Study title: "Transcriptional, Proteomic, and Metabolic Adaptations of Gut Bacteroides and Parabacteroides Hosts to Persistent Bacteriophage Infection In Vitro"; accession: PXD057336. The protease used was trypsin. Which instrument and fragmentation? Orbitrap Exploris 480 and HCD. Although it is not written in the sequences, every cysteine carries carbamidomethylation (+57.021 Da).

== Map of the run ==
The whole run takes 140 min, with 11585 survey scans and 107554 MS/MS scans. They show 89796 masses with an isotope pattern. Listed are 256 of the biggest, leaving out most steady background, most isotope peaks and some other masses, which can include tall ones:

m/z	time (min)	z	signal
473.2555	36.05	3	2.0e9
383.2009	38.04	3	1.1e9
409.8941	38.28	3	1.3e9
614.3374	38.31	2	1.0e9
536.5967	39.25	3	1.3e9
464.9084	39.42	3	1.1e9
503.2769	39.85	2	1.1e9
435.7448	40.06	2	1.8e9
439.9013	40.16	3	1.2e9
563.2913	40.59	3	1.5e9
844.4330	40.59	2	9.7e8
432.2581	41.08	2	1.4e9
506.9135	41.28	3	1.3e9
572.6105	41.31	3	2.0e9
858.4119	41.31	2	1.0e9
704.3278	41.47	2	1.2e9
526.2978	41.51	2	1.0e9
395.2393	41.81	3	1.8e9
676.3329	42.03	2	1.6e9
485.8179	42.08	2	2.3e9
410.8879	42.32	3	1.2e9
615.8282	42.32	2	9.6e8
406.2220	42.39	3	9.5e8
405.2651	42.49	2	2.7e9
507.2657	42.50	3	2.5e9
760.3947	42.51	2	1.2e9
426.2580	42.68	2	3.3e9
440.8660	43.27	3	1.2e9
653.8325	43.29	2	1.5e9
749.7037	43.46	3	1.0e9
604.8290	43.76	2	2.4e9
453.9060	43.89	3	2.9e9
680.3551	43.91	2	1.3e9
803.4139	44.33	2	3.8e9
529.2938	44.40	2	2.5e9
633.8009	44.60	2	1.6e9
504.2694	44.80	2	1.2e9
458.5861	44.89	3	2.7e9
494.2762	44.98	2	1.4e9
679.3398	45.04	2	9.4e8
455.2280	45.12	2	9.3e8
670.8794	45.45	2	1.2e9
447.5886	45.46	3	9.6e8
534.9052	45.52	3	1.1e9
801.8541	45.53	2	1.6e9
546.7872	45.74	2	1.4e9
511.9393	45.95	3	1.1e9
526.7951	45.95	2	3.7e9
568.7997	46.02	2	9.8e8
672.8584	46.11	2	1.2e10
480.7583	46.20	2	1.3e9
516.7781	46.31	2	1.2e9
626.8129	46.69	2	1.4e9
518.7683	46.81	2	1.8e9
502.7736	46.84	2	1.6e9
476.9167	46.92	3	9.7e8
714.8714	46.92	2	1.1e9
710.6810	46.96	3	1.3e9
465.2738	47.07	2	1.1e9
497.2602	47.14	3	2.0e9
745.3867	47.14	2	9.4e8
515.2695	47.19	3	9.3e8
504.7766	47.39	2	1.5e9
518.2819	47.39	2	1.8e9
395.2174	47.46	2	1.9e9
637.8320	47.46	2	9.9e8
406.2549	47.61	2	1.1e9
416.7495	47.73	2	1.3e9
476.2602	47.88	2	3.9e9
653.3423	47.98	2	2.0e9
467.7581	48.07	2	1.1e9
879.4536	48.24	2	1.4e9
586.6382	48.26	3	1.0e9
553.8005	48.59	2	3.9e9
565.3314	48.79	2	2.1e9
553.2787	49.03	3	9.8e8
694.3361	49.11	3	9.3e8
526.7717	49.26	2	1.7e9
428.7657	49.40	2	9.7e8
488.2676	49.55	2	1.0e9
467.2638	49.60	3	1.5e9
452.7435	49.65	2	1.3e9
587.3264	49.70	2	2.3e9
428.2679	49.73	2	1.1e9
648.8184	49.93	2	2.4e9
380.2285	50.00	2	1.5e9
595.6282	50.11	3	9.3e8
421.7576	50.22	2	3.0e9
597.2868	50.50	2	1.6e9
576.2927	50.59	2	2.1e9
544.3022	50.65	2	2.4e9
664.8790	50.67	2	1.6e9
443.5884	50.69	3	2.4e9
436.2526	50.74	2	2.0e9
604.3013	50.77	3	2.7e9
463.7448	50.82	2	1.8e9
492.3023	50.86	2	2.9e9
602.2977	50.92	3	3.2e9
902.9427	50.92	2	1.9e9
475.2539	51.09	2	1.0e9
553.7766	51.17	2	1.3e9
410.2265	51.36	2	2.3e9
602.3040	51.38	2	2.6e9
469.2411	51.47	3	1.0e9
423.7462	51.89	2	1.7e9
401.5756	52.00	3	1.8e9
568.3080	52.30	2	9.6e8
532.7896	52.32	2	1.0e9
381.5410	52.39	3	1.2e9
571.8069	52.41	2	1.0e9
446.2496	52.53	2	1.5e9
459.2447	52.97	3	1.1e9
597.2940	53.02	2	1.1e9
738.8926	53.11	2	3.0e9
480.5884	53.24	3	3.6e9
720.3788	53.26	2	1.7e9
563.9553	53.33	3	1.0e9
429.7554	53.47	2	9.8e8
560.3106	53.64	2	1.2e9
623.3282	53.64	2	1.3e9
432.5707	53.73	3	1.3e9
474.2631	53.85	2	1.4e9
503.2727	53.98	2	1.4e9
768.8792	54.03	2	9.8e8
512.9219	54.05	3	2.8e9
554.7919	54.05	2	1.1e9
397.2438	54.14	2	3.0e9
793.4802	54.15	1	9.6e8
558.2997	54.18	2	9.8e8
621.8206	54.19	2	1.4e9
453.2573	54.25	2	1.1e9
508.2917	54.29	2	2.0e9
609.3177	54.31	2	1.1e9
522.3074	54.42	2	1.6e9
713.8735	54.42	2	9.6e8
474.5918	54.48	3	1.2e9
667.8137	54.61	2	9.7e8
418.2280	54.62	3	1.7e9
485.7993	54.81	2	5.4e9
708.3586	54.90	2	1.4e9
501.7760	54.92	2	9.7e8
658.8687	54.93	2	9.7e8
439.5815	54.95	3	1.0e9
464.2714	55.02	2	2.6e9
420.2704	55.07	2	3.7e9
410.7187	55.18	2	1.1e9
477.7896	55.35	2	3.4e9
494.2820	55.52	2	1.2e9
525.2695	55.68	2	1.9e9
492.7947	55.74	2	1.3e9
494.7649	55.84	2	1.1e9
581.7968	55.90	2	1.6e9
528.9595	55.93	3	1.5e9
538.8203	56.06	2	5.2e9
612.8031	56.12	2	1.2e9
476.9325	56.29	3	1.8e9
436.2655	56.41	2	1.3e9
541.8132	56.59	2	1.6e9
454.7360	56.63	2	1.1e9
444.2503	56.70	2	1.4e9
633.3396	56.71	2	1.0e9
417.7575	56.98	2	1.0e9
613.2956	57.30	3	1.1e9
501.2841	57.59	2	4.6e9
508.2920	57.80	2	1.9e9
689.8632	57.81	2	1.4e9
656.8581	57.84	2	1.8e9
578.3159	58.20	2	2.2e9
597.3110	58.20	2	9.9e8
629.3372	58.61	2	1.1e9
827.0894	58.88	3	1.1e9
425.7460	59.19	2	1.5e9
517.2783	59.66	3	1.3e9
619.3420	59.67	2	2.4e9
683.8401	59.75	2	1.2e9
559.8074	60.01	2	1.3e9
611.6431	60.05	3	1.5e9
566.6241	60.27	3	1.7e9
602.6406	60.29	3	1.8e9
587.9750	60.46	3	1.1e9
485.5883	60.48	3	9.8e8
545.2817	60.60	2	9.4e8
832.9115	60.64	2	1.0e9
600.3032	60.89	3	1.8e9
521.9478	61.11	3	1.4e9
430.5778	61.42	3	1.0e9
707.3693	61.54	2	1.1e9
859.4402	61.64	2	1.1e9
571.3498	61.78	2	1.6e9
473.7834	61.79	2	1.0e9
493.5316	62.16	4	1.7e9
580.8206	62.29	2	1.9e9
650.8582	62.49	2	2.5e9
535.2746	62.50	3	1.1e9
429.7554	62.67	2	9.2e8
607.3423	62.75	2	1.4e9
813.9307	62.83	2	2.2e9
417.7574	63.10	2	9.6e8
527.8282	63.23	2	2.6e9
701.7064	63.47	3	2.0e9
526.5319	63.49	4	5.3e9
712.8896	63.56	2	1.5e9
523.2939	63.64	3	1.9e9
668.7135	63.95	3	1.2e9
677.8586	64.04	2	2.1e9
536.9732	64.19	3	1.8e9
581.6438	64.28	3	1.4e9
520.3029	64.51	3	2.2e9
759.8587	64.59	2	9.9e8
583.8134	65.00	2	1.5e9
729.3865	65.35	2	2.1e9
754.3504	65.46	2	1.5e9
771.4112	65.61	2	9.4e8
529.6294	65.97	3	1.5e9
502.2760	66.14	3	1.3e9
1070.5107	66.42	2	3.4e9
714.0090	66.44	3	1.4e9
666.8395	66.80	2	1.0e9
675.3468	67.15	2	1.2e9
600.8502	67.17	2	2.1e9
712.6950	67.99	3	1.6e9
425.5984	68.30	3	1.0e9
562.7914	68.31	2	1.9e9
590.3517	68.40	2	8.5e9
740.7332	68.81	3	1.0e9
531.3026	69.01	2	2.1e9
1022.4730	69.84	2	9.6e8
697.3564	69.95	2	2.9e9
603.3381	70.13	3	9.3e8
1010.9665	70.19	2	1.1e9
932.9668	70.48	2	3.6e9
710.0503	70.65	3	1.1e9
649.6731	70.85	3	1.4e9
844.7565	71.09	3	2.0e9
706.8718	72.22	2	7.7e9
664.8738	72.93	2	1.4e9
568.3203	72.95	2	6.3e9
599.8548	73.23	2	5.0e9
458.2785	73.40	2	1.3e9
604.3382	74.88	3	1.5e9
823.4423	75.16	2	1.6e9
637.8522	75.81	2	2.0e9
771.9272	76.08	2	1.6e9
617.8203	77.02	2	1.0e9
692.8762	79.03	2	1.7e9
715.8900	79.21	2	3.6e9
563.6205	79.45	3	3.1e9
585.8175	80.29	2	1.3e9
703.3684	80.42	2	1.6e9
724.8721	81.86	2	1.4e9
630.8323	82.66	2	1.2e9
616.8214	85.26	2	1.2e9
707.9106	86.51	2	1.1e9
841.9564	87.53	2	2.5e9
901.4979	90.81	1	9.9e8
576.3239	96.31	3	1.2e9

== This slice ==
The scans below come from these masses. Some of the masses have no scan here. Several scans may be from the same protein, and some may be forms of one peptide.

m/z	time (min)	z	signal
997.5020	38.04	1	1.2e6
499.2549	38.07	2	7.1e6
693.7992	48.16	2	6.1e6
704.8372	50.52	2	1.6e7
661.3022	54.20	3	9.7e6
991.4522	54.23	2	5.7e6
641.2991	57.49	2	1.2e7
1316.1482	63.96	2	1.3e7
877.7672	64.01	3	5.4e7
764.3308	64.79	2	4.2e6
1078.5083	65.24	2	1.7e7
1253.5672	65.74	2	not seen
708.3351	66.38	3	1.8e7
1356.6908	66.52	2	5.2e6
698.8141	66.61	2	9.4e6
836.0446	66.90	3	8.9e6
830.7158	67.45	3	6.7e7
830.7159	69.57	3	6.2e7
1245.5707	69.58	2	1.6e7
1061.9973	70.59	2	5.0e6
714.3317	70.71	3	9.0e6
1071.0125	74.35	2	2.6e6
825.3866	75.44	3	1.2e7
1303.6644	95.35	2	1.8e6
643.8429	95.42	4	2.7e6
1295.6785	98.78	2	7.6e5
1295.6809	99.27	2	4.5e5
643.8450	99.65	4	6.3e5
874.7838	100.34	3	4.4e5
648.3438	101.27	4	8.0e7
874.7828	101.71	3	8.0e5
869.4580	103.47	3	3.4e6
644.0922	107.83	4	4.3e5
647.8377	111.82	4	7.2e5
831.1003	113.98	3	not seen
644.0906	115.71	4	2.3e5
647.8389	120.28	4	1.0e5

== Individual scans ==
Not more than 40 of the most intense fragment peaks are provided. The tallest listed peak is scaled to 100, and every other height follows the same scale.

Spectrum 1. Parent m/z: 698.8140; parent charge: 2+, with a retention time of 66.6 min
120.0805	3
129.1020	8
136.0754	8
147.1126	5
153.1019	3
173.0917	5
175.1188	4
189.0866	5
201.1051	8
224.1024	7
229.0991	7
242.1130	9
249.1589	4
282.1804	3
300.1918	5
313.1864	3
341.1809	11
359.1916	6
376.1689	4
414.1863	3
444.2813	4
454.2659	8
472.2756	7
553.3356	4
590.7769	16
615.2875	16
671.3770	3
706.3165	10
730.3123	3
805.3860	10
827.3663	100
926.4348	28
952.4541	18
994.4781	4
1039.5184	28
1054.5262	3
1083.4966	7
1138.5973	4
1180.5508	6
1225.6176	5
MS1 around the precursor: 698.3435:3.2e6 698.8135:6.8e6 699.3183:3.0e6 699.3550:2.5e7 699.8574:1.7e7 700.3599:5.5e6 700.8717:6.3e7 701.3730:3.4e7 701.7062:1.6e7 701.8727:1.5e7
Ion assignments:
147.1126,y1
706.3165,y6
805.3860,y7
952.4541,y8
1083.4966,y9
1180.5508,y10
590.7769,y10^2
129.1020,y1-18
189.0866,a2
376.1689,int(PMF)
120.0805,imm. F
Best match: DTPMFVCGVNEK (secure)
Source protein: Glyceraldehyde-3-phosphate dehydrogenase (gap, A0A415N8F4, Bacteroides intestinalis)

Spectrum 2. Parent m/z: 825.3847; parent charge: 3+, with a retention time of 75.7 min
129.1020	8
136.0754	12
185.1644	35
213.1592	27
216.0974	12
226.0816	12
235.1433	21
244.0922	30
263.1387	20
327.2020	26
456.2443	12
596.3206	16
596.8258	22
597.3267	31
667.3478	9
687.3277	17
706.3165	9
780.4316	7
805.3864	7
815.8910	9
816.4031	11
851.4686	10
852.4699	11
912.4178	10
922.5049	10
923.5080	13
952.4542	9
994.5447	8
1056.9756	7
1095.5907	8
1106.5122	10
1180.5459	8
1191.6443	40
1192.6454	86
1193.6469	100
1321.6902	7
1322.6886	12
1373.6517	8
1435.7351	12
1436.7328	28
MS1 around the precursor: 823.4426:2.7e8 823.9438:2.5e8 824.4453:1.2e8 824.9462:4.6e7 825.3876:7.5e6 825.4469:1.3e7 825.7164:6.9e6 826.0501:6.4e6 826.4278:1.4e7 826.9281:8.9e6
Against scan 1, this peptide measures about 1077.52 Da heavier. Recurring here: scan 1's y6, y7, y8 and y10.
Ion assignments:
706.3165,y6
805.3864,y7
952.4542,y8
1180.5459,y10
912.4178,y16^2
1056.9756,y19^2
1106.5122,y20^2
263.1387,b2
129.1020,y1-18
687.3277,b13-18^2
235.1433,a2
136.0754,imm. Y
Best match: YVVMSAPSKDDTPMFVCGVNEK (probable)
Source protein: Glyceraldehyde-3-phosphate dehydrogenase (gap, A0A415N8F4, Bacteroides intestinalis)

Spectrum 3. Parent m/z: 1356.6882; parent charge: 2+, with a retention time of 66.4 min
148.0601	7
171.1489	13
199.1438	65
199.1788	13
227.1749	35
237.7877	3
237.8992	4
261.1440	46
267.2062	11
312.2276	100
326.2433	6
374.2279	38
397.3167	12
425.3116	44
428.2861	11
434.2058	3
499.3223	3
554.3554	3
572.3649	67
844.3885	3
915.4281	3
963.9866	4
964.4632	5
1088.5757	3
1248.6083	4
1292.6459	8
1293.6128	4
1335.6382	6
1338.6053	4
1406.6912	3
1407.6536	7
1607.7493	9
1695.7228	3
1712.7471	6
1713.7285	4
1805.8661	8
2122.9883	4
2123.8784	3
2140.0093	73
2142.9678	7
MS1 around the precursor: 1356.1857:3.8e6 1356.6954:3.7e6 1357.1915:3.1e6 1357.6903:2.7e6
Ion assignments:
434.2058,b4
1712.7471,b16
1695.7228,b16-17
Best match: GTQFVSNASCTTNCLAPIAKVLNDK with an M+3 precursor (uncertain); or GTQFVSN[+0.9840]ASCTTNCLAPIAKVLNDK with an M+2 precursor (outside chance); or GTQFVSNASCTTN[+0.9840]CLAPIAKVLNDK with an M+2 precursor (outside chance)
The 1 Da shift has two readings: isotope or deamidation.
Source protein: Glyceraldehyde-3-phosphate dehydrogenase (gap, A0A415N8F4, Bacteroides intestinalis), if the peptide is right

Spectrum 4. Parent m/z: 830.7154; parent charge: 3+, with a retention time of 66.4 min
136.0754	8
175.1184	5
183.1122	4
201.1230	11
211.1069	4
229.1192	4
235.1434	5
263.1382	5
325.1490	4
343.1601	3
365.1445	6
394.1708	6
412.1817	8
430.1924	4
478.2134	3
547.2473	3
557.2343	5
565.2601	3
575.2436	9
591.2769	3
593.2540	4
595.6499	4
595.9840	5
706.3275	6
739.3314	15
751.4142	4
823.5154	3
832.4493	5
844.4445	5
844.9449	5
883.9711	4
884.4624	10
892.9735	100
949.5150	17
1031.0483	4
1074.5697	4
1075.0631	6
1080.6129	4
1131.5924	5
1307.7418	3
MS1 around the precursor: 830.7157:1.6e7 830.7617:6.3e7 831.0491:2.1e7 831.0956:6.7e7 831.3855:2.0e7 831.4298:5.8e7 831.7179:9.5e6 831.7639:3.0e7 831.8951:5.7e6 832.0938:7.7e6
Ion assignments:
706.3275,y6
263.1382,b2
235.1434,a2
136.0754,imm. Y
Best match: YVVMSAPSKDDTPM[+15.9949]FVCGVNEK (outside chance); or YVVM[+15.9949]SAPSKDDTPMFVCGVNEK (outside chance)
The site of the modification is ambiguous.
Source protein: Glyceraldehyde-3-phosphate dehydrogenase (gap, A0A415N8F4, Bacteroides intestinalis), if the peptide is right
Likely co-fragmented peptide: EVNSYIPGEGHNLQEHSIVLVR, charge 3, m/z 830.76; its peaks: y1 175.1184, b2 229.1192, b3 343.1601, b4 430.1924, b5 593.2540, y7 823.5154, y9 1080.6129, y11 1307.7418

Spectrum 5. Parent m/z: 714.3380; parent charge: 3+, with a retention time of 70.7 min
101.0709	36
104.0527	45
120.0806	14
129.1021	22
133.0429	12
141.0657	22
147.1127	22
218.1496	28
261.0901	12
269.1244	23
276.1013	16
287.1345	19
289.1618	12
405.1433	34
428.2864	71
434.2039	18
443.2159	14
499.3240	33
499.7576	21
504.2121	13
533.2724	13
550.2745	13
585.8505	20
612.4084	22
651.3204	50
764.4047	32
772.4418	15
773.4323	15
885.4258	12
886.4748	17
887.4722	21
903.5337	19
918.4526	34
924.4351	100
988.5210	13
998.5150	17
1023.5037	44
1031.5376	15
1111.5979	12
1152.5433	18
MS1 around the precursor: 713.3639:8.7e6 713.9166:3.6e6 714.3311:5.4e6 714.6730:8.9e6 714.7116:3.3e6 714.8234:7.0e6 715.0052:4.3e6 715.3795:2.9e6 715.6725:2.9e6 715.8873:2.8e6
Ion assignments:
147.1127,y1
218.1496,y2
428.2864,y4
499.3240,y5
612.4084,y6
772.4418,y7
887.4722,y8
988.5210,y9
287.1345,b3
434.2039,b4
533.2724,b5
129.1021,y1-18
141.0657,b2-18
269.1244,b3-18
101.0709,imm. Q
120.0806,imm. F
133.0429,imm. C(cam)
Best match: GTQFVSNASCTTN[+0.9840]CLAPIAK (probable); or GTQFVSN[+0.9840]ASCTTNCLAPIAK (outside chance)
The site of the modification is ambiguous.
Source protein: Glyceraldehyde-3-phosphate dehydrogenase (gap, A0A415N8F4, Bacteroides intestinalis)

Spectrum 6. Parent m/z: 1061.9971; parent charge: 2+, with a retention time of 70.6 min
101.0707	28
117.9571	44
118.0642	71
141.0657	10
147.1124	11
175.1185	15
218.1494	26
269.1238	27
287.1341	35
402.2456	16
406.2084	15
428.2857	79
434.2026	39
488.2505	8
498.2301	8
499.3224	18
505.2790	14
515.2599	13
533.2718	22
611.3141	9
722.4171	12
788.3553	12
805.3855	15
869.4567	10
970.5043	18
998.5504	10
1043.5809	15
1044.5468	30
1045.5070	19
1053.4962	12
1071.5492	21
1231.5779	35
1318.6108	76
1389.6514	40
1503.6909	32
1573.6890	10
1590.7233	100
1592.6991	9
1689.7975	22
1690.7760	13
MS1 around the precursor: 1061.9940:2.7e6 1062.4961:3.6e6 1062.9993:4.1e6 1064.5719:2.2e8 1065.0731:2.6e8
Relative to scan 5, the neutral mass is about 18.01 Da lighter. Shared peaks include scan 5's b3, b4, b5, y1, y2, y4 and y5. Moved by the same mass: scan 5's y8 to 869.4567, y9 to 970.5043.
Ion assignments:
147.1124,y1
218.1494,y2
428.2857,y4
499.3224,y5
869.4567,y8
970.5043,y9
1071.5492,y10
1231.5779,y11
1318.6108,y12
1389.6514,y13
1503.6909,y14
1590.7233,y15
1689.7975,y16
287.1341,b3
434.2026,b4
533.2718,b5
805.3855,b8
1573.6890,y15-17
141.0657,b2-18
269.1238,b3-18
515.2599,b5-18
788.3553,b8-17
406.2084,a4
505.2790,a5
101.0707,imm. Q
Best match: GTQFVSNASCTTN[-17.0265]CLAPIAK (favoured)
Source protein: Glyceraldehyde-3-phosphate dehydrogenase (gap, A0A415N8F4, Bacteroides intestinalis), if the peptide is right

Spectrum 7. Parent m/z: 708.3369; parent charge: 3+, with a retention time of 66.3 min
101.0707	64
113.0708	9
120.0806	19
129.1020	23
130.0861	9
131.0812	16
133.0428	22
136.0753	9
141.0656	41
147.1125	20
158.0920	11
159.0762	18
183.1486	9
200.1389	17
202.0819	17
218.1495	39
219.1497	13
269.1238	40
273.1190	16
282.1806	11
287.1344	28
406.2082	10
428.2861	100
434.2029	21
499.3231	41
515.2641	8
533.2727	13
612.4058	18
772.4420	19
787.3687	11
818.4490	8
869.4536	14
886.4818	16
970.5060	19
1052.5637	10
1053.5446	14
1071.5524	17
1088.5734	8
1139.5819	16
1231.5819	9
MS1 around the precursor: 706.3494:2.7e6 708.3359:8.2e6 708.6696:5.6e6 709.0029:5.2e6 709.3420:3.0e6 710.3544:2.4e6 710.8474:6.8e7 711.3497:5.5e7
Ion assignments: no assignments
Best match: none found

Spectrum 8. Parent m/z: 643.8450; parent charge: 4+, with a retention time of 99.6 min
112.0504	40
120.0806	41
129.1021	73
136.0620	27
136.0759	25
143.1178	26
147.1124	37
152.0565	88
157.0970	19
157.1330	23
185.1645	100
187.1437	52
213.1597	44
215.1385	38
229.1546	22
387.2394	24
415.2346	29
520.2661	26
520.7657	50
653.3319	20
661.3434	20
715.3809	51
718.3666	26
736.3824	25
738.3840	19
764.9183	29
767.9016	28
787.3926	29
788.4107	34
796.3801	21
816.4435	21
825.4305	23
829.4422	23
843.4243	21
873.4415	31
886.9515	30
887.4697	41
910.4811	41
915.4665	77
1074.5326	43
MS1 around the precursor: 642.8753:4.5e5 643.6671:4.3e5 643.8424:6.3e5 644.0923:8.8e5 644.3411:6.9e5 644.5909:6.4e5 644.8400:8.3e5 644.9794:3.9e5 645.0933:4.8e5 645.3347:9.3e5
Ion assignments:
147.1124,y1
736.3824,y7
873.4415,y8
653.3319,y12^2
738.3840,y14^2
843.4243,y16^2
787.3926,y22^3
213.1597,b2
129.1021,y1-18
718.3666,y7-18
910.4811,b17-17^2
185.1645,a2
120.0806,imm. F
Best match: VLNDKFGILD[-18.0106]GLMTTVHSTTATQK (outside chance); or VLND[-18.0106]KFGILDGLMTTVHSTTATQK (outside chance)
The site of the modification is ambiguous.
Source protein: Glyceraldehyde-3-phosphate dehydrogenase (gap, A0A415N8F4, Bacteroides intestinalis), if the peptide is right

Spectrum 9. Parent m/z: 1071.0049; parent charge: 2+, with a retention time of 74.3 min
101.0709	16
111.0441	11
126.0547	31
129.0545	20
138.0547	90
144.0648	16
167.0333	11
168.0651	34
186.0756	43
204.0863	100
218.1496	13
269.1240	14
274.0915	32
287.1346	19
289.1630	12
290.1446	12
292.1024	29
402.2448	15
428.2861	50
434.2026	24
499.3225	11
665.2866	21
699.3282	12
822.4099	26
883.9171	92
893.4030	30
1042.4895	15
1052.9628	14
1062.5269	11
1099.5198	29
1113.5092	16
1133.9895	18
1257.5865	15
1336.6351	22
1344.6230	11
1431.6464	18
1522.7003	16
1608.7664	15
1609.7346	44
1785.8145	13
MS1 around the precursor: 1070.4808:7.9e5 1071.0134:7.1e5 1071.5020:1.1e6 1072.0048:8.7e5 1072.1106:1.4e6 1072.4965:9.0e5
The same neutral mass as scan 5, at another charge, but 4 min later. The peaks in common include scan 5's b3, b4, y2, y4 and y5.
Ion assignments:
218.1496,y2
428.2861,y4
499.3225,y5
1042.4895,y19^2
287.1346,b3
434.2026,b4
269.1240,b3-18
101.0709,imm. Q
Best match: GTQFVSNASCTTN[+0.9840]CLAPIAK (favoured); or GTQFVSN[+0.9840]ASCTTNCLAPIAK (outside chance)
The site of the modification is ambiguous.
Source protein: Glyceraldehyde-3-phosphate dehydrogenase (gap, A0A415N8F4, Bacteroides intestinalis), if the peptide is right

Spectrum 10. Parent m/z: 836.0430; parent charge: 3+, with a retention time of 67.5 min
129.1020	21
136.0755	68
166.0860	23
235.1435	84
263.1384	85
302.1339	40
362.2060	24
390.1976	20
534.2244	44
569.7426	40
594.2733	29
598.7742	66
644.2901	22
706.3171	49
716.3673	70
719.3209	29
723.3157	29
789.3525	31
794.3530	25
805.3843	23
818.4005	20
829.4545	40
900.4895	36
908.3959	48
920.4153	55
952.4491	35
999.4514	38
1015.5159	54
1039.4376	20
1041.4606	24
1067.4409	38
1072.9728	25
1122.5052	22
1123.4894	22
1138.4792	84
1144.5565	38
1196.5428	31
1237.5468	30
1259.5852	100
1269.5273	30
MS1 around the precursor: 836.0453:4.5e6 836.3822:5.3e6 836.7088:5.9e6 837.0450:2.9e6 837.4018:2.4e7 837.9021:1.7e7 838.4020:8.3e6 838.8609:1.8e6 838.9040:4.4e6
Against scan 2, this peptide measures about 31.97 Da heavier. The peaks in common include scan 2's b2, y6, y7 and y8. Moved by the same mass, divided by the ion's charge: that scan's y19^2 to 1072.9728, y20^2 to 1122.5052.
Ion assignments:
390.1976,y3
706.3171,y6
805.3843,y7
952.4491,y8
1196.5428,y10
598.7742,y10^2
920.4153,y16^2
999.4514,y18^2
1072.9728,y19^2
1122.5052,y20^2
263.1384,b2
362.2060,b3
129.1020,y1-18
235.1435,a2
644.2901,int(PSKDDT)
136.0755,imm. Y
Best match: YVVM[+15.9949]SAPSKDDTPM[+15.9949]FVCGVNEK (probable)
Source protein: Glyceraldehyde-3-phosphate dehydrogenase (gap, A0A415N8F4, Bacteroides intestinalis)

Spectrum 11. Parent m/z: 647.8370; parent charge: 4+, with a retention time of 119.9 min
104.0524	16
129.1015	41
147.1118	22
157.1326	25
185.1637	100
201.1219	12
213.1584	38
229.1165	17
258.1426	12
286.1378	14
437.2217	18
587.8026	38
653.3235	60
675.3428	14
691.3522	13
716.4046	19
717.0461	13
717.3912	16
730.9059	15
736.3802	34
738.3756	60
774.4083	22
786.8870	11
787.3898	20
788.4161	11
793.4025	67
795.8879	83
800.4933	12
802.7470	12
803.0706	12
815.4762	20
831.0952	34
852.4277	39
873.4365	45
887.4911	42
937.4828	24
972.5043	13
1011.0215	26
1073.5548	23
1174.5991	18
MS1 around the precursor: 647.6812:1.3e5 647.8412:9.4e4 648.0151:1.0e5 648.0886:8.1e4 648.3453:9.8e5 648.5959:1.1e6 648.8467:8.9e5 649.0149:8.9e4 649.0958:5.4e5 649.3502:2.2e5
Ion assignments: no assignments
Best match: no reliable match

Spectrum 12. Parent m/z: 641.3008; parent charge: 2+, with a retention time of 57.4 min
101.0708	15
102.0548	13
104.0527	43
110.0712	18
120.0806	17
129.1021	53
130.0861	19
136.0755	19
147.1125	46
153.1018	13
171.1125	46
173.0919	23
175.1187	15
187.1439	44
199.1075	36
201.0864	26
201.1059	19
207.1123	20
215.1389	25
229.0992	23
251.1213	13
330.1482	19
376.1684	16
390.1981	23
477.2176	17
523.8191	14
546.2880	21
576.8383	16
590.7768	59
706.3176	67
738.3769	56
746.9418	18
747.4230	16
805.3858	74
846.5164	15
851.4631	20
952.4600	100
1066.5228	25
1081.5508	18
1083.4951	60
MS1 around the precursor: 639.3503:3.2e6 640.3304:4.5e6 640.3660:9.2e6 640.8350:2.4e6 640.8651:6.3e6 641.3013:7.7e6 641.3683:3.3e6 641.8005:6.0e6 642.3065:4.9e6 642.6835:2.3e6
Against scan 1, the neutral mass is about 115.03 Da lighter. Shared peaks include that scan's y1, y6, y7, y8, y9 and y10^2.
Ion assignments:
147.1125,y1
390.1981,y3
546.2880,y5
706.3176,y6
805.3858,y7
952.4600,y8
1083.4951,y9
590.7768,y10^2
199.1075,b2
330.1482,b3
477.2176,b4
129.1021,y1-18
130.0861,y1-17
171.1125,a2
201.1059,int(PM-28)
229.0992,int(PM)
376.1684,int(PMF)
102.0548,imm. E
104.0527,imm. M
120.0806,imm. F
Best match: TPMFVCGVNEK (secure)
Source protein: Glyceraldehyde-3-phosphate dehydrogenase (gap, A0A415N8F4, Bacteroides intestinalis)

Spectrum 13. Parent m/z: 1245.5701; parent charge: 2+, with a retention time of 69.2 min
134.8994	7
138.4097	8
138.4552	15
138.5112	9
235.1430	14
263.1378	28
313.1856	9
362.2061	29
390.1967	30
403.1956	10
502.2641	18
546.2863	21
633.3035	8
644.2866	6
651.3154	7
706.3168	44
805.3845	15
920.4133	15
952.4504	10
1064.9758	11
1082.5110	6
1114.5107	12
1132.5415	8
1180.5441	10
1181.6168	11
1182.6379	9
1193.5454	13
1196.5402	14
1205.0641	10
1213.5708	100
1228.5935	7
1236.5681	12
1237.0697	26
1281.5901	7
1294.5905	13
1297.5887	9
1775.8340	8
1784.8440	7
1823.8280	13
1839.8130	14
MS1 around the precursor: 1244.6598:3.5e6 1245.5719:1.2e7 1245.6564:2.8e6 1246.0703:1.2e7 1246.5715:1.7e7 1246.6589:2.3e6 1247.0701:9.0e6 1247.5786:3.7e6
Relative to scan 10, the neutral mass is about 15.98 Da lighter. Recurring here: scan 10's b2, b3, y3, y6, y7, y8, y10 and y16^2. Moved by the same mass, divided by the ion's charge: scan 10's y19^2 to 1064.9758, y20^2 to 1114.5107.
Ion assignments:
390.1967,y3
546.2863,y5
706.3168,y6
805.3845,y7
952.4504,y8
1196.5402,y10
1297.5887,y11
1839.8130,y16
920.4133,y16^2
1064.9758,y19^2
1114.5107,y20^2
263.1378,b2
362.2061,b3
651.3154,b6
1193.5454,b11
1294.5905,b12
1132.5415,y10-64
633.3035,b6-18
235.1430,a2
1213.5708,prec-64^2
1236.5681,prec-18^2
313.1856,int(PSK)
644.2866,int(PSKDDT)
1237.0697,prec-18^2 13C
Best match: YVVMSAPSKDDTPM[+15.9949]FVCGVNEK (probable)
Source protein: Glyceraldehyde-3-phosphate dehydrogenase (gap, A0A415N8F4, Bacteroides intestinalis)

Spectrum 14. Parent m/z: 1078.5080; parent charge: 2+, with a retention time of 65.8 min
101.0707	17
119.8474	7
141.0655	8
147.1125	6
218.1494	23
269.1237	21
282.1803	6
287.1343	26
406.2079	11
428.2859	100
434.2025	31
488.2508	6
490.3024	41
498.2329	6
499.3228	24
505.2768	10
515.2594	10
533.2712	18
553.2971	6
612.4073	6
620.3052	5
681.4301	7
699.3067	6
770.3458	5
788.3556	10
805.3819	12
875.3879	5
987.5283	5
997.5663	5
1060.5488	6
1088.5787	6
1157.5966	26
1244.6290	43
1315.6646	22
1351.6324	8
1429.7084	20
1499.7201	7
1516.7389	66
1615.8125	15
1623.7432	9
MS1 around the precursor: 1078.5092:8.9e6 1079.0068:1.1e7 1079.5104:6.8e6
Ion assignments: no assignments
Best match: not identified

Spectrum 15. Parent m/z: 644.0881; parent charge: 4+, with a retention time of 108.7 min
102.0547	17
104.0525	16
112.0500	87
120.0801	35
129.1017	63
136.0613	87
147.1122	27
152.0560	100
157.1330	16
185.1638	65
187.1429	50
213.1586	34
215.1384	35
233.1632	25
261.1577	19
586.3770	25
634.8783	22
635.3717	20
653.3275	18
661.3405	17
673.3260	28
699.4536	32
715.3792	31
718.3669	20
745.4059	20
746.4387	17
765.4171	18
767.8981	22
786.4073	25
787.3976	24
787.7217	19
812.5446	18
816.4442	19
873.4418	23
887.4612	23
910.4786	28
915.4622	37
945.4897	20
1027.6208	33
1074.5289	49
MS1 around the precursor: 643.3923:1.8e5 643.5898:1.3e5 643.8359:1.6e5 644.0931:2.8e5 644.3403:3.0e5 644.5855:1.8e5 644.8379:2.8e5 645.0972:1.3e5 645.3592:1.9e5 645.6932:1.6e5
Ion assignments:
147.1122,y1
873.4418,y8
653.3275,y12^2
787.7217,y22^3
213.1586,b2
129.1017,y1-18
718.3669,y7-18
910.4786,b17-18^2
185.1638,a2
104.0525,imm. M
120.0801,imm. F
Best match: VLN[-17.0265]DKFGILDGLMTTVHSTTATQK (outside chance)
Source protein: Glyceraldehyde-3-phosphate dehydrogenase (gap, A0A415N8F4, Bacteroides intestinalis), if the peptide is right

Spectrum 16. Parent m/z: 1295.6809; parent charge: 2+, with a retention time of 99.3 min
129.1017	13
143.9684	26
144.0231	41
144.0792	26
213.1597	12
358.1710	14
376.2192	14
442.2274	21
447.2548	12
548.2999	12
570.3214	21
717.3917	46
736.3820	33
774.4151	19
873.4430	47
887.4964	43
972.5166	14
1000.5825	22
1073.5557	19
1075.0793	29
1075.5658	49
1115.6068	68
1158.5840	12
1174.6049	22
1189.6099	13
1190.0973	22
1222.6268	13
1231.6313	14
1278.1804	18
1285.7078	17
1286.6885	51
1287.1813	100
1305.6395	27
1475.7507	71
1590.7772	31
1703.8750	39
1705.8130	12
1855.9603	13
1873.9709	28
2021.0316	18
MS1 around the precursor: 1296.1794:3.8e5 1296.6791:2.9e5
Ion assignments:
376.2192,y3
447.2548,y4
548.2999,y5
736.3820,y7
873.4430,y8
972.5166,y9
1073.5557,y10
1174.6049,y11
1305.6395,y12
1475.7507,y14
1590.7772,y15
1703.8750,y16
1873.9709,y18
2021.0316,y19
1075.0793,y20^2
1189.6099,y22^2
213.1597,b2
442.2274,b4
570.3214,b5
717.3917,b6
774.4151,b7
887.4964,b8
1000.5825,b9
1115.6068,b10
1285.7078,b12
1158.5840,b22^2
1222.6268,b23^2
129.1017,y1-18
1855.9603,y18-18
1286.6885,prec-18^2
1287.1813,prec-17^2
358.1710,int(NDK)
Best match: VLNDKFGILDGLMTTVHSTTATQK (secure)
Source protein: Glyceraldehyde-3-phosphate dehydrogenase (gap, A0A415N8F4, Bacteroides intestinalis)

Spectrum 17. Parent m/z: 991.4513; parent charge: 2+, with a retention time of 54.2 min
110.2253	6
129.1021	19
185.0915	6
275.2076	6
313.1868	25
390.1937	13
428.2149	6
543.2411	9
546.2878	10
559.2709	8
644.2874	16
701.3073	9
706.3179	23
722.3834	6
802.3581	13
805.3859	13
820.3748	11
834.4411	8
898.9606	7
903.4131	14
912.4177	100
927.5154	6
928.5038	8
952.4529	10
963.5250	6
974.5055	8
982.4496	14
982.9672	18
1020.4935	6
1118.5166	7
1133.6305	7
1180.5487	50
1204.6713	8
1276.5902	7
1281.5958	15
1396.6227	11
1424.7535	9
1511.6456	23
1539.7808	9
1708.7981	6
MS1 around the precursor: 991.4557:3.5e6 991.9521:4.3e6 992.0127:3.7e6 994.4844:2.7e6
Against scan 2, the neutral mass is about 492.24 Da lighter. Shared peaks include that scan's y6, y7, y8, y10 and y16^2.
Ion assignments:
390.1937,y3
546.2878,y5
706.3179,y6
805.3859,y7
952.4529,y8
1180.5487,y10
1281.5958,y11
1396.6227,y12
1511.6456,y13
820.3748,y14^2
912.4177,y16^2
701.3073,b7
802.3581,b8
1276.5902,b12
129.1021,y1-18
903.4131,y16-18^2
982.4496,prec-18^2
185.0915,int(PS)
313.1868,int(PSK)
428.2149,int(PSKD)
543.2411,int(PSKDD)
644.2874,int(PSKDDT)
Best match: SAPSKDDTPMFVCGVNEK (secure)
Source protein: Glyceraldehyde-3-phosphate dehydrogenase (gap, A0A415N8F4, Bacteroides intestinalis)

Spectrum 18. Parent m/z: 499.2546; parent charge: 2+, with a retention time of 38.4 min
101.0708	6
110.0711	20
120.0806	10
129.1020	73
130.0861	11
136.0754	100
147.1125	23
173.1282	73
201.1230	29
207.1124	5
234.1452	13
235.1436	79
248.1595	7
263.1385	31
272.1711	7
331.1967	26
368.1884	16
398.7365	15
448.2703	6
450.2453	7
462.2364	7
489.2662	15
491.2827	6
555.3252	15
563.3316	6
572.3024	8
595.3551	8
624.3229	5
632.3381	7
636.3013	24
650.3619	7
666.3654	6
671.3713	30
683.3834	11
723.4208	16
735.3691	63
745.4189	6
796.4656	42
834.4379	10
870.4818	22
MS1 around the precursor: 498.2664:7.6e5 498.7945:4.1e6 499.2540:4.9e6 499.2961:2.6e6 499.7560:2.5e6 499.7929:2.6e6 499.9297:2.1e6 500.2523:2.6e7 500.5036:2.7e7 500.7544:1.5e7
Ion assignments:
147.1125,y1
234.1452,y2
331.1967,y3
489.2662,y5
636.3013,y6
735.3691,y7
368.1884,y7^2
834.4379,y8
263.1385,b2
129.1020,y1-18
130.0861,y1-17
572.3024,y6-64
671.3713,y7-64
235.1436,a2
136.0754,imm. Y
Best match: YVVM[+15.9949]SAPSK (secure)
Source protein: Glyceraldehyde-3-phosphate dehydrogenase (gap, A0A415N8F4, Bacteroides intestinalis)
Likely co-fragmented peptide: TVLQHAISK, charge 2, m/z 498.79; its peaks: b2 201.1230, y5 555.3252, b6 650.3619, y6 683.3834, y7 796.4656

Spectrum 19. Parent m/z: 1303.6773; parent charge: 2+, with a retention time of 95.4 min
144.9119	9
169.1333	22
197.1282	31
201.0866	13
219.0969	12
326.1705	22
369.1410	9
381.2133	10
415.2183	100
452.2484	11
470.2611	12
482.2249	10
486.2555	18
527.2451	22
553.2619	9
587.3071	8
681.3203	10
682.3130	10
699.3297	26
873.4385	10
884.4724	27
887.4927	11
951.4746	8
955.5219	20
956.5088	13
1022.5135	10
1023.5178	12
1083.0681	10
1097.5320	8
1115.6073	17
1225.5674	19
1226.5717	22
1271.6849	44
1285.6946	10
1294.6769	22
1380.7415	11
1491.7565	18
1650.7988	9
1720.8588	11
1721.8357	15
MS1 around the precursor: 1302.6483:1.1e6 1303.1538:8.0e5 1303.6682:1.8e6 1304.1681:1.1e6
Relative to scan 16, the neutral mass is about 15.99 Da heavier. Recurring here: scan 16's b8, b10, b12 and y8. Moved by the same mass, divided by the ion's charge: scan 16's y14 to 1491.7565, y20^2 to 1083.0681.
Ion assignments:
873.4385,y8
1491.7565,y14
1083.0681,y20^2
887.4927,b8
1115.6073,b10
1285.6946,b12
1294.6769,prec-18^2
Best match: VLNDKFGILDGLM[+15.9949]TTVHSTTATQK (uncertain)
Source protein: Glyceraldehyde-3-phosphate dehydrogenase (gap, A0A415N8F4, Bacteroides intestinalis), if the peptide is right

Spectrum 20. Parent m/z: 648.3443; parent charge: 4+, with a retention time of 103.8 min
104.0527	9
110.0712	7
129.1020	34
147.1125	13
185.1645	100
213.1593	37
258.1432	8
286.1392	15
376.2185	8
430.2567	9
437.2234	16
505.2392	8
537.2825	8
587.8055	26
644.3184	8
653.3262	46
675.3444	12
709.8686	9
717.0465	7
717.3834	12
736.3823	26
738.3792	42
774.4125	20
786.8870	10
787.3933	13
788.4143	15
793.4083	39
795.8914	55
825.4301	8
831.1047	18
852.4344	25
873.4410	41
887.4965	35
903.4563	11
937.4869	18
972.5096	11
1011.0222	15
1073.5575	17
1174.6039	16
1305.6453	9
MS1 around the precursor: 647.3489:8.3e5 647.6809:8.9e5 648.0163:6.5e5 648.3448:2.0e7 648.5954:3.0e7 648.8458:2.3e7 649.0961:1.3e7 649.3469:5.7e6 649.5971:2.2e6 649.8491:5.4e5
The same neutral mass as scan 16, at another charge, but 4 min later. The peaks in common include scan 16's b8, y3, y7, y8, y9, y10, y11 and y12.
Ion assignments:
147.1125,y1
376.2185,y3
736.3823,y7
873.4410,y8
437.2234,y8^2
972.5096,y9
1073.5575,y10
537.2825,y10^2
1174.6039,y11
587.8055,y11^2
1305.6453,y12
653.3262,y12^2
709.8686,y13^2
738.3792,y14^2
795.8914,y15^2
852.4344,y16^2
937.4869,y18^2
1011.0222,y19^2
717.0465,y20^3
793.4083,y22^3
831.1047,y23^3
213.1593,b2
774.4125,b7
887.4965,b8
129.1020,y1-18
258.1432,y2-17
644.3184,y12-18^2
786.8870,y15-18^2
185.1645,a2
286.1392,int(LDG)
505.2392,int(NDKF)
104.0527,imm. M
110.0712,imm. H
717.3834,y20^3 13C
787.3933,y15-18^2 13C
Best match: VLNDKFGILDGLMTTVHSTTATQK (secure)
Source protein: Glyceraldehyde-3-phosphate dehydrogenase (gap, A0A415N8F4, Bacteroides intestinalis)

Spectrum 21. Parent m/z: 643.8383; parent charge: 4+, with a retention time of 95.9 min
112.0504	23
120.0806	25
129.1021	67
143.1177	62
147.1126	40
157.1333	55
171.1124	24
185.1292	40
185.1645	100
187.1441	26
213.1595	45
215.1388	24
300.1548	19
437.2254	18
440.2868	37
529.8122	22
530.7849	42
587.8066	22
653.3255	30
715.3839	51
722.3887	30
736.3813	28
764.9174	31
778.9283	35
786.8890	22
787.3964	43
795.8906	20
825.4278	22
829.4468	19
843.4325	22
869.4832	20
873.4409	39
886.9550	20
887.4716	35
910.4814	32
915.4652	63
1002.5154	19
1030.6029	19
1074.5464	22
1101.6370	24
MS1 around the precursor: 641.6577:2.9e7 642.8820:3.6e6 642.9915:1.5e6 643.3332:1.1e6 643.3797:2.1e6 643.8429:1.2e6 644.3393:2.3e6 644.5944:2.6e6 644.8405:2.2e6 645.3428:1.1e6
Ion assignments:
147.1126,y1
736.3813,y7
873.4409,y8
437.2254,y8^2
587.8066,y11^2
653.3255,y12^2
795.8906,y15^2
787.3964,y22^3
213.1595,b2
869.4832,b8
129.1021,y1-18
786.8890,y15-18^2
843.4325,y16-18^2
1002.5154,y19-17^2
185.1645,a2
120.0806,imm. F
Best match: VLND[-18.0106]KFGILDGLMTTVHSTTATQK (outside chance); or VLNDKFGILD[-18.0106]GLMTTVHSTTATQK (outside chance)
The site of the modification is ambiguous.
Source protein: Glyceraldehyde-3-phosphate dehydrogenase (gap, A0A415N8F4, Bacteroides intestinalis), if the peptide is right

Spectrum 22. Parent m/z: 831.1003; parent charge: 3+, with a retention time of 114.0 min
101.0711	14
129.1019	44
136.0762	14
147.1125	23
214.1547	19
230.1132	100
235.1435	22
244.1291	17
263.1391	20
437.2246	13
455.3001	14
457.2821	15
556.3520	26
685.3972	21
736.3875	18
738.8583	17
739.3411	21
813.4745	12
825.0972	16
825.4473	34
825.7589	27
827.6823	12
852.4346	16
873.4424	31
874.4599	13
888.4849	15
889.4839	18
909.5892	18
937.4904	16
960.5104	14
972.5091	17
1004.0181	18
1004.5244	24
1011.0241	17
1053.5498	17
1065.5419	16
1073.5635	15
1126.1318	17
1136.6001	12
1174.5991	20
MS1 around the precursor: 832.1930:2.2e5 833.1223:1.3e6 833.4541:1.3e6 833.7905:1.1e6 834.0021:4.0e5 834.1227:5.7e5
Compared with scan 16, the neutral mass is about 99.07 Da lighter. The peaks in common include that scan's y7, y8, y9 and y11.
Ion assignments:
147.1125,y1
736.3875,y7
873.4424,y8
437.2246,y8^2
972.5091,y9
1174.5991,y11
852.4346,y16^2
937.4904,y18^2
1011.0241,y19^2
1073.5635,b10
129.1019,y1-18
825.0972,prec-18^3
101.0711,imm. Q
Best match: LNDKFGILDGLMTTVHSTTATQK (probable)
Source protein: Glyceraldehyde-3-phosphate dehydrogenase (gap, A0A415N8F4, Bacteroides intestinalis)

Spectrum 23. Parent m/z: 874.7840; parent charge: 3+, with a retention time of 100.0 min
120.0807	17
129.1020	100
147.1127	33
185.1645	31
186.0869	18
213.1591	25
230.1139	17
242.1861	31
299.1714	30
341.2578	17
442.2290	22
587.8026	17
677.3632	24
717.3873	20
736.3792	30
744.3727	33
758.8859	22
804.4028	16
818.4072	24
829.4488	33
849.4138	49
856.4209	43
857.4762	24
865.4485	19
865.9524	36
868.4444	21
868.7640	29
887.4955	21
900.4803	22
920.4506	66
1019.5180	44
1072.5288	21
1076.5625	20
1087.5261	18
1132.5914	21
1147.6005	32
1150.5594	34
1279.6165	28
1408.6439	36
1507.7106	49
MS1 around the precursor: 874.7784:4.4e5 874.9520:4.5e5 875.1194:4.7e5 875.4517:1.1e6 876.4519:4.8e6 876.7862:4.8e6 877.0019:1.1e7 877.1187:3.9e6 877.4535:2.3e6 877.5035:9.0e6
Ion assignments:
147.1127,y1
736.3792,y7
587.8026,y11^2
213.1591,b2
442.2290,b4
717.3873,b6
887.4955,b8
129.1020,y1-18
856.4209,y8-17
185.1645,a2
120.0807,imm. F
Best match: VLNDKFGILDGLM[+31.9898]TTVHSTTATQK (outside chance)
Source protein: Glyceraldehyde-3-phosphate dehydrogenase (gap, A0A415N8F4, Bacteroides intestinalis), if the peptide is right

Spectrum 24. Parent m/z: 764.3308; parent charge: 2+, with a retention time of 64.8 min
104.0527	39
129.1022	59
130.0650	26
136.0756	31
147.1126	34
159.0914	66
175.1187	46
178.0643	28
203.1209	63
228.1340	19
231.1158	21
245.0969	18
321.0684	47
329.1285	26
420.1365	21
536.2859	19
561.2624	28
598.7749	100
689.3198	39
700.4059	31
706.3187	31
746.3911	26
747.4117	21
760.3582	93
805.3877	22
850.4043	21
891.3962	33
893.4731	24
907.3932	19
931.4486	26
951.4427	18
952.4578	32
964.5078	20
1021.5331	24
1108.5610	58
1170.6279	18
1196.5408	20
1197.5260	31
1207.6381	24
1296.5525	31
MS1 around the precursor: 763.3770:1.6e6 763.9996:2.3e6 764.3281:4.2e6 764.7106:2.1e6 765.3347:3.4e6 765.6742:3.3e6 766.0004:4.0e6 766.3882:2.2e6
Compared with scan 13, this peptide measures about 962.48 Da lighter. The peaks in common include that scan's y6, y7, y8 and y10.
Ion assignments:
147.1126,y1
706.3187,y6
805.3877,y7
952.4578,y8
1196.5408,y10
598.7749,y10^2
129.1022,y1-18
104.0527,imm. M
Best match: DDTPM[+15.9949]FVCGVNEK (probable)
Source protein: Glyceraldehyde-3-phosphate dehydrogenase (gap, A0A415N8F4, Bacteroides intestinalis)
Likely co-fragmented peptide: IGEVHDGAATMDWM[+15.9949]AQEQER, charge 3, m/z 764.00; its peaks: y1 175.1187, b5 536.2859, y4 561.2624, y5 689.3198, y6 760.3582, b9 850.4043, y7 907.3932, b12 1197.5260

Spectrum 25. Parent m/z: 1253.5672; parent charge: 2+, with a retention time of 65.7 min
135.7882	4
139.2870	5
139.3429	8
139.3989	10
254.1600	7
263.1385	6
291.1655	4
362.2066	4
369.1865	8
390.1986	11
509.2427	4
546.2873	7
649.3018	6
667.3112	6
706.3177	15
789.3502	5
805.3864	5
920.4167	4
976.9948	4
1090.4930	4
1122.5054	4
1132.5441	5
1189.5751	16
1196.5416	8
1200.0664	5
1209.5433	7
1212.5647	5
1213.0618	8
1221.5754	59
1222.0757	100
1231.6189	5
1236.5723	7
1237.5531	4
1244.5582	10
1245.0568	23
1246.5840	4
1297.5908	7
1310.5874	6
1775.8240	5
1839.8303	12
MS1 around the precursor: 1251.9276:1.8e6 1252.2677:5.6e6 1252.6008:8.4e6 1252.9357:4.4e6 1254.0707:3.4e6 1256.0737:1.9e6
Same neutral mass as scan 10, in a different charge state, but 2 min earlier. The peaks in common include that scan's b2, b3, y3, y6, y7, y10, y16^2 and y20^2.
Ion assignments:
390.1986,y3
546.2873,y5
706.3177,y6
805.3864,y7
1196.5416,y10
1297.5908,y11
649.3018,y11^2
1839.8303,y16
920.4167,y16^2
1122.5054,y20^2
263.1385,b2
362.2066,b3
509.2427,b4
667.3112,b6
1209.5433,b11
1310.5874,b12
1132.5441,y10-64
1775.8240,y16-64
1221.5754,prec-64^2
1244.5582,prec-18^2
1245.0568,prec-17^2
1222.0757,prec-64^2 13C
Best match: YVVM[+15.9949]SAPSKDDTPM[+15.9949]FVCGVNEK (probable)
Source protein: Glyceraldehyde-3-phosphate dehydrogenase (gap, A0A415N8F4, Bacteroides intestinalis)

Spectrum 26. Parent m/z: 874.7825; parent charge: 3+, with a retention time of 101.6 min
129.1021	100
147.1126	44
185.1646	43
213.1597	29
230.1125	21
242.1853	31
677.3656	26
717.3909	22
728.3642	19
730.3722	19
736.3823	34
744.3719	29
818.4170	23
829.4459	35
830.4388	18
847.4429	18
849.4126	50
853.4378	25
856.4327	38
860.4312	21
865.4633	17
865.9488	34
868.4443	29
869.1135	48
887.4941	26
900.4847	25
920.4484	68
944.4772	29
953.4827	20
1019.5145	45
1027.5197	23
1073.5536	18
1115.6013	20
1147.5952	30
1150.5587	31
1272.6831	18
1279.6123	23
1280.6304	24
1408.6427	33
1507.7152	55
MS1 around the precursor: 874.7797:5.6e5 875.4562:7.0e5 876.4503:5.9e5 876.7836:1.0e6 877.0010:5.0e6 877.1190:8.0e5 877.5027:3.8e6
Ion assignments:
147.1126,y1
736.3823,y7
1073.5536,y10
953.4827,y18^2
213.1597,b2
717.3909,b6
887.4941,b8
1115.6013,b10
129.1021,y1-18
944.4772,y18-18^2
185.1646,a2
869.1135,prec-17^3
Best match: VLNDKFGILDGLM[+31.9898]TTVHSTTATQK (uncertain)
Source protein: Glyceraldehyde-3-phosphate dehydrogenase (gap, A0A415N8F4, Bacteroides intestinalis), if the peptide is right

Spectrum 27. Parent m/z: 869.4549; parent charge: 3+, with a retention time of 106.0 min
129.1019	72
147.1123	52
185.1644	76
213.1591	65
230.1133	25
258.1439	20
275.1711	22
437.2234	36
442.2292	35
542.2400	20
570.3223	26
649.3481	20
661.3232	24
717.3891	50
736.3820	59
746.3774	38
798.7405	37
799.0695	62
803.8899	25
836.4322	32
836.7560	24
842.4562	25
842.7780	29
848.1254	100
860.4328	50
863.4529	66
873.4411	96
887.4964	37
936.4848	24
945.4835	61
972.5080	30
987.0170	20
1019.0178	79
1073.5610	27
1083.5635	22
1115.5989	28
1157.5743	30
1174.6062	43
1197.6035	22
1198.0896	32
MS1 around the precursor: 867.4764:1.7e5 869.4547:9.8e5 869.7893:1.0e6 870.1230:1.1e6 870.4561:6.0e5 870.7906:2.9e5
Compared with scan 20, the neutral mass is about 15.99 Da heavier. Recurring here: that scan's b8, y1, y7, y8, y8^2, y9, y10 and y11. Moved by the same mass, divided by the ion's charge: scan 20's y12^2 to 661.3232, y14^2 to 746.3774, y15^2 to 803.8899, y16^2 to 860.4328, y18^2 to 945.4835.
Ion assignments:
147.1123,y1
275.1711,y2
649.3481,y6
736.3820,y7
873.4411,y8
437.2234,y8^2
972.5080,y9
1073.5610,y10
1174.6062,y11
661.3232,y12^2
746.3774,y14^2
803.8899,y15^2
860.4328,y16^2
945.4835,y18^2
1019.0178,y19^2
1197.6035,y22^2
798.7405,y22^3
836.4322,y23^3
213.1591,b2
442.2292,b4
570.3223,b5
717.3891,b6
887.4964,b8
1115.5989,b10
129.1019,y1-18
258.1439,y2-17
1157.5743,y11-17
936.4848,y18-18^2
987.0170,y19-64^2
185.1644,a2
848.1254,prec-64^3
863.4529,prec-18^3
230.1133,int(TQ)
799.0695,y22^3 13C
Best match: VLNDKFGILDGLM[+15.9949]TTVHSTTATQK (secure)
Source protein: Glyceraldehyde-3-phosphate dehydrogenase (gap, A0A415N8F4, Bacteroides intestinalis)

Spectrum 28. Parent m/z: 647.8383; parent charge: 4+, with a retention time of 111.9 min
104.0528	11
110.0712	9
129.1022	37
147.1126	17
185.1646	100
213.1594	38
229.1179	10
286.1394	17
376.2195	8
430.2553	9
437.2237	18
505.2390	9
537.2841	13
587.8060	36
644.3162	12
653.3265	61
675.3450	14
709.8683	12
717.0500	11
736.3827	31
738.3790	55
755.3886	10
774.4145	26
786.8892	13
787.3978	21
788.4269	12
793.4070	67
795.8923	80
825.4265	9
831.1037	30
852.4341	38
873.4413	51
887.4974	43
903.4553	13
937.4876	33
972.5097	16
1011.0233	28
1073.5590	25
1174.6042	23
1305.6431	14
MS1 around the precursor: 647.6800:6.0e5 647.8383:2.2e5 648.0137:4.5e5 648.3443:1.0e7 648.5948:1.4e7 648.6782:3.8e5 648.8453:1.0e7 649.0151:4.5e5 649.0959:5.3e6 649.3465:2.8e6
Ion assignments: no assignments
Best match: no reliable match

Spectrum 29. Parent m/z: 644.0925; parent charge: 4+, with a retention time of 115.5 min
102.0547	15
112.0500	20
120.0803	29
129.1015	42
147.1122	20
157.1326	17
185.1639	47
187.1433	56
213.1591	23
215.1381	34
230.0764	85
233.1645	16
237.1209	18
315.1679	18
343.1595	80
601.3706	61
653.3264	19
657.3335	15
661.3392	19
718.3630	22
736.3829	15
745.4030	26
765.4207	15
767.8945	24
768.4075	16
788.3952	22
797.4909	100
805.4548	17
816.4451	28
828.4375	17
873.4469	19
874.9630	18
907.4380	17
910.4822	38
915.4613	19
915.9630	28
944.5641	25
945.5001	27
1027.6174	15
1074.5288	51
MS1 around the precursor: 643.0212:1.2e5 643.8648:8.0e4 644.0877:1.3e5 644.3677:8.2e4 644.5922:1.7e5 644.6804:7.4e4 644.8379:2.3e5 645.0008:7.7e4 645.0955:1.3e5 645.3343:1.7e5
Ion assignments:
147.1122,y1
736.3829,y7
873.4469,y8
653.3264,y12^2
213.1591,b2
129.1015,y1-18
718.3630,y7-18
910.4822,b17-18^2
185.1639,a2
120.0803,imm. F
Best match: VLN[-17.0265]DKFGILDGLMTTVHSTTATQK (outside chance)
Source protein: Glyceraldehyde-3-phosphate dehydrogenase (gap, A0A415N8F4, Bacteroides intestinalis), if the peptide is right

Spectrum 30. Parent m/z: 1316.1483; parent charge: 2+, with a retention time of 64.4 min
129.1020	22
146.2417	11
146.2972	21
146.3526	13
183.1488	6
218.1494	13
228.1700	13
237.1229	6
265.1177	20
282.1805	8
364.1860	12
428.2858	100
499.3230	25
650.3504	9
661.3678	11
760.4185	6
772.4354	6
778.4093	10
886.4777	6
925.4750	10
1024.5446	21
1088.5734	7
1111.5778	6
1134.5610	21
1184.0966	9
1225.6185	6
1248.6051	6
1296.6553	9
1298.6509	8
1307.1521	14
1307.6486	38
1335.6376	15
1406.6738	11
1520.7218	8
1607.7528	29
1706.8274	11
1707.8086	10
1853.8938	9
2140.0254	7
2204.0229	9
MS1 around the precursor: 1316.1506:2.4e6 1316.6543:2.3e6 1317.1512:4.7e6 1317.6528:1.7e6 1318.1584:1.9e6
Compared with scan 5, this peptide measures about 490.29 Da heavier. The peaks in common include that scan's y2, y4, y5 and y7.
Ion assignments:
218.1494,y2
428.2858,y4
499.3230,y5
772.4354,y7
886.4777,y8
1088.5734,y10
1248.6051,y11
1335.6376,y12
1406.6738,y13
1520.7218,y14
1607.7528,y15
1706.8274,y16
1853.8938,y17
2140.0254,y20
1134.5610,y21^2
1184.0966,y22^2
265.1177,b2
364.1860,b3
650.3504,b6
778.4093,b7
925.4750,b8
1024.5446,b9
1111.5778,b10
1225.6185,b11
1296.6553,b12
2204.0229,b20
129.1020,y1-18
237.1229,a2
1307.1521,prec-18^2
228.1700,int(VK)
282.1805,int(LAP)
1307.6486,prec-18^2 13C
Best match: TYVKGTQFVSNASCTTNCLAPIAK (secure)
Source protein: Glyceraldehyde-3-phosphate dehydrogenase (gap, A0A415N8F4, Bacteroides intestinalis)

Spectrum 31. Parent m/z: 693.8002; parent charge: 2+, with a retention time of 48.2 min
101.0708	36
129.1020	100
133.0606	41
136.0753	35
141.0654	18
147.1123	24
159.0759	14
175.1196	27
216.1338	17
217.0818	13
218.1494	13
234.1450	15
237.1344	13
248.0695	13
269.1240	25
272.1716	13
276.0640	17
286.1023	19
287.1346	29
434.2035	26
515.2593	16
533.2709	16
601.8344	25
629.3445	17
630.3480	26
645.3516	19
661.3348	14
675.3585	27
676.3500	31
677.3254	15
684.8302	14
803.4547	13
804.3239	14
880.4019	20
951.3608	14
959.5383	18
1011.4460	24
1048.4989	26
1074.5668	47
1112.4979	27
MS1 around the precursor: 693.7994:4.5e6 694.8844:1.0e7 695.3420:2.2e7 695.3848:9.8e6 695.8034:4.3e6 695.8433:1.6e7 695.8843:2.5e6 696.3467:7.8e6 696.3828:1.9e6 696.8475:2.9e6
Compared with scan 5, the neutral mass is about 754.41 Da lighter. Shared peaks include scan 5's b3, b4 and b5. Moved by the same mass: that scan's y8 to 133.0606 (y1 here).
Ion assignments:
133.0606,y1
159.0759,b2
287.1346,b3
434.2035,b4
533.2709,b5
217.0818,y2-17
141.0654,b2-18
269.1240,b3-18
515.2593,b5-18
101.0708,imm. Q
Best match: GTQFVSNASCTTN (probable)
Source protein: Glyceraldehyde-3-phosphate dehydrogenase (gap, A0A415N8F4, Bacteroides intestinalis)

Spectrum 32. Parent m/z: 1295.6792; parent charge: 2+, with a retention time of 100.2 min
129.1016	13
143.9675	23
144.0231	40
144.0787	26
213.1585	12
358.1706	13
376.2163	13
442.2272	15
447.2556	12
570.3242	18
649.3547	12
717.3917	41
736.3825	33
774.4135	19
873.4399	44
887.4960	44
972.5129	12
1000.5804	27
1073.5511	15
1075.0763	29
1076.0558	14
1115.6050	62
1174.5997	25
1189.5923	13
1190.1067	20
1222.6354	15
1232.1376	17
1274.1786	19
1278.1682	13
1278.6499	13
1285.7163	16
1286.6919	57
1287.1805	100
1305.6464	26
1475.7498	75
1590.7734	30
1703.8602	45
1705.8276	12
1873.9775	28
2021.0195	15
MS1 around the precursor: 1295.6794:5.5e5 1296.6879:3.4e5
The same precursor as scan 16. Recurring here: scan 16's y12, y14, y15, y16, y18, y19, y20^2 and y22^2.
Ion assignments:
376.2163,y3
447.2556,y4
649.3547,y6
736.3825,y7
873.4399,y8
972.5129,y9
1073.5511,y10
1174.5997,y11
1305.6464,y12
1475.7498,y14
1590.7734,y15
1703.8602,y16
1873.9775,y18
2021.0195,y19
1075.0763,y20^2
1189.5923,y22^2
213.1585,b2
442.2272,b4
570.3242,b5
717.3917,b6
774.4135,b7
887.4960,b8
1000.5804,b9
1115.6050,b10
1285.7163,b12
1222.6354,b23^2
129.1016,y1-18
1286.6919,prec-18^2
1287.1805,prec-17^2
358.1706,int(NDK)
Best match: VLNDKFGILDGLMTTVHSTTATQK (secure)
Source protein: Glyceraldehyde-3-phosphate dehydrogenase (gap, A0A415N8F4, Bacteroides intestinalis)

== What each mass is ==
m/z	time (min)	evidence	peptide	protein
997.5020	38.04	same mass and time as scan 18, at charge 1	YVVM[+15.9949]SAPSK	gap
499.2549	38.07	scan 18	YVVM[+15.9949]SAPSK	gap
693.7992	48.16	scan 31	GTQFVSNASCTTN	gap
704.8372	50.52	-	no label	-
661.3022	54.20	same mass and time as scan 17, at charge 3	SAPSKDDTPMFVCGVNEK	gap
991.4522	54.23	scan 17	SAPSKDDTPMFVCGVNEK	gap
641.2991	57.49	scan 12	TPMFVCGVNEK	gap
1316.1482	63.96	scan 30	TYVKGTQFVSNASCTTNCLAPIAK	gap
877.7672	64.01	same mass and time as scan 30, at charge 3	TYVKGTQFVSNASCTTNCLAPIAK	gap
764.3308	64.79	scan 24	DDTPM[+15.9949]FVCGVNEK	gap
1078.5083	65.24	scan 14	no label	-
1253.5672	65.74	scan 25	YVVM[+15.9949]SAPSKDDTPM[+15.9949]FVCGVNEK	gap
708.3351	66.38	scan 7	no label	-
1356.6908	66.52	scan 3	GTQFVSNASCTTNCLAPIAKVLNDK with an M+3 precursor (only a guess)	gap, if the peptide is right
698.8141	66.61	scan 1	DTPMFVCGVNEK	gap
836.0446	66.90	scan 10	YVVM[+15.9949]SAPSKDDTPM[+15.9949]FVCGVNEK	gap
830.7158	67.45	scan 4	YVVMSAPSKDDTPM[+15.9949]FVCGVNEK (only a guess)	gap, if the peptide is right
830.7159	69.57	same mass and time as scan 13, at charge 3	YVVMSAPSKDDTPM[+15.9949]FVCGVNEK	gap
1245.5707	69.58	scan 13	YVVMSAPSKDDTPM[+15.9949]FVCGVNEK	gap
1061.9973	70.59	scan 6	GTQFVSNASCTTN[-17.0265]CLAPIAK (uncertain)	gap, if the peptide is right
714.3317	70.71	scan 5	GTQFVSNASCTTN[+0.9840]CLAPIAK (site uncertain)	gap
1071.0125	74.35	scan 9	GTQFVSNASCTTN[+0.9840]CLAPIAK (uncertain)	gap, if the peptide is right
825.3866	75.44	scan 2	YVVMSAPSKDDTPMFVCGVNEK	gap
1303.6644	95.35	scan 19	VLNDKFGILDGLM[+15.9949]TTVHSTTATQK (uncertain)	gap, if the peptide is right
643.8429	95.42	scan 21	VLND[-18.0106]KFGILDGLMTTVHSTTATQK (only a guess)	gap, if the peptide is right
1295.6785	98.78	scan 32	VLNDKFGILDGLMTTVHSTTATQK	gap
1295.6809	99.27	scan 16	VLNDKFGILDGLMTTVHSTTATQK	gap
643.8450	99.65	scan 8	VLNDKFGILD[-18.0106]GLMTTVHSTTATQK (only a guess)	gap, if the peptide is right
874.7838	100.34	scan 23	VLNDKFGILDGLM[+31.9898]TTVHSTTATQK (only a guess)	gap, if the peptide is right
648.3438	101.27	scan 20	VLNDKFGILDGLMTTVHSTTATQK	gap
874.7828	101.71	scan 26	VLNDKFGILDGLM[+31.9898]TTVHSTTATQK (only a guess)	gap, if the peptide is right
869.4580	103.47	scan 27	VLNDKFGILDGLM[+15.9949]TTVHSTTATQK	gap
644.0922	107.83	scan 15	VLN[-17.0265]DKFGILDGLMTTVHSTTATQK (only a guess)	gap, if the peptide is right
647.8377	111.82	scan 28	no label	-
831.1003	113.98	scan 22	LNDKFGILDGLMTTVHSTTATQK	gap
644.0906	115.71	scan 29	VLN[-17.0265]DKFGILDGLMTTVHSTTATQK (only a guess)	gap, if the peptide is right
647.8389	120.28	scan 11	no label	-

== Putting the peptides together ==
- Scans 1, 2, 5, 10, 12, 13, 16, 17, 18, 20, 22, 24, 25, 27, 30, 31 and 32: 11 peptides of Glyceraldehyde-3-phosphate dehydrogenase (gap, A0A415N8F4, Bacteroides intestinalis). These scans cover residues 117-186 of its 336 residues. Scans 3, 4, 6, 8, 9, 15, 19, 21, 23, 26 and 29 may belong here too.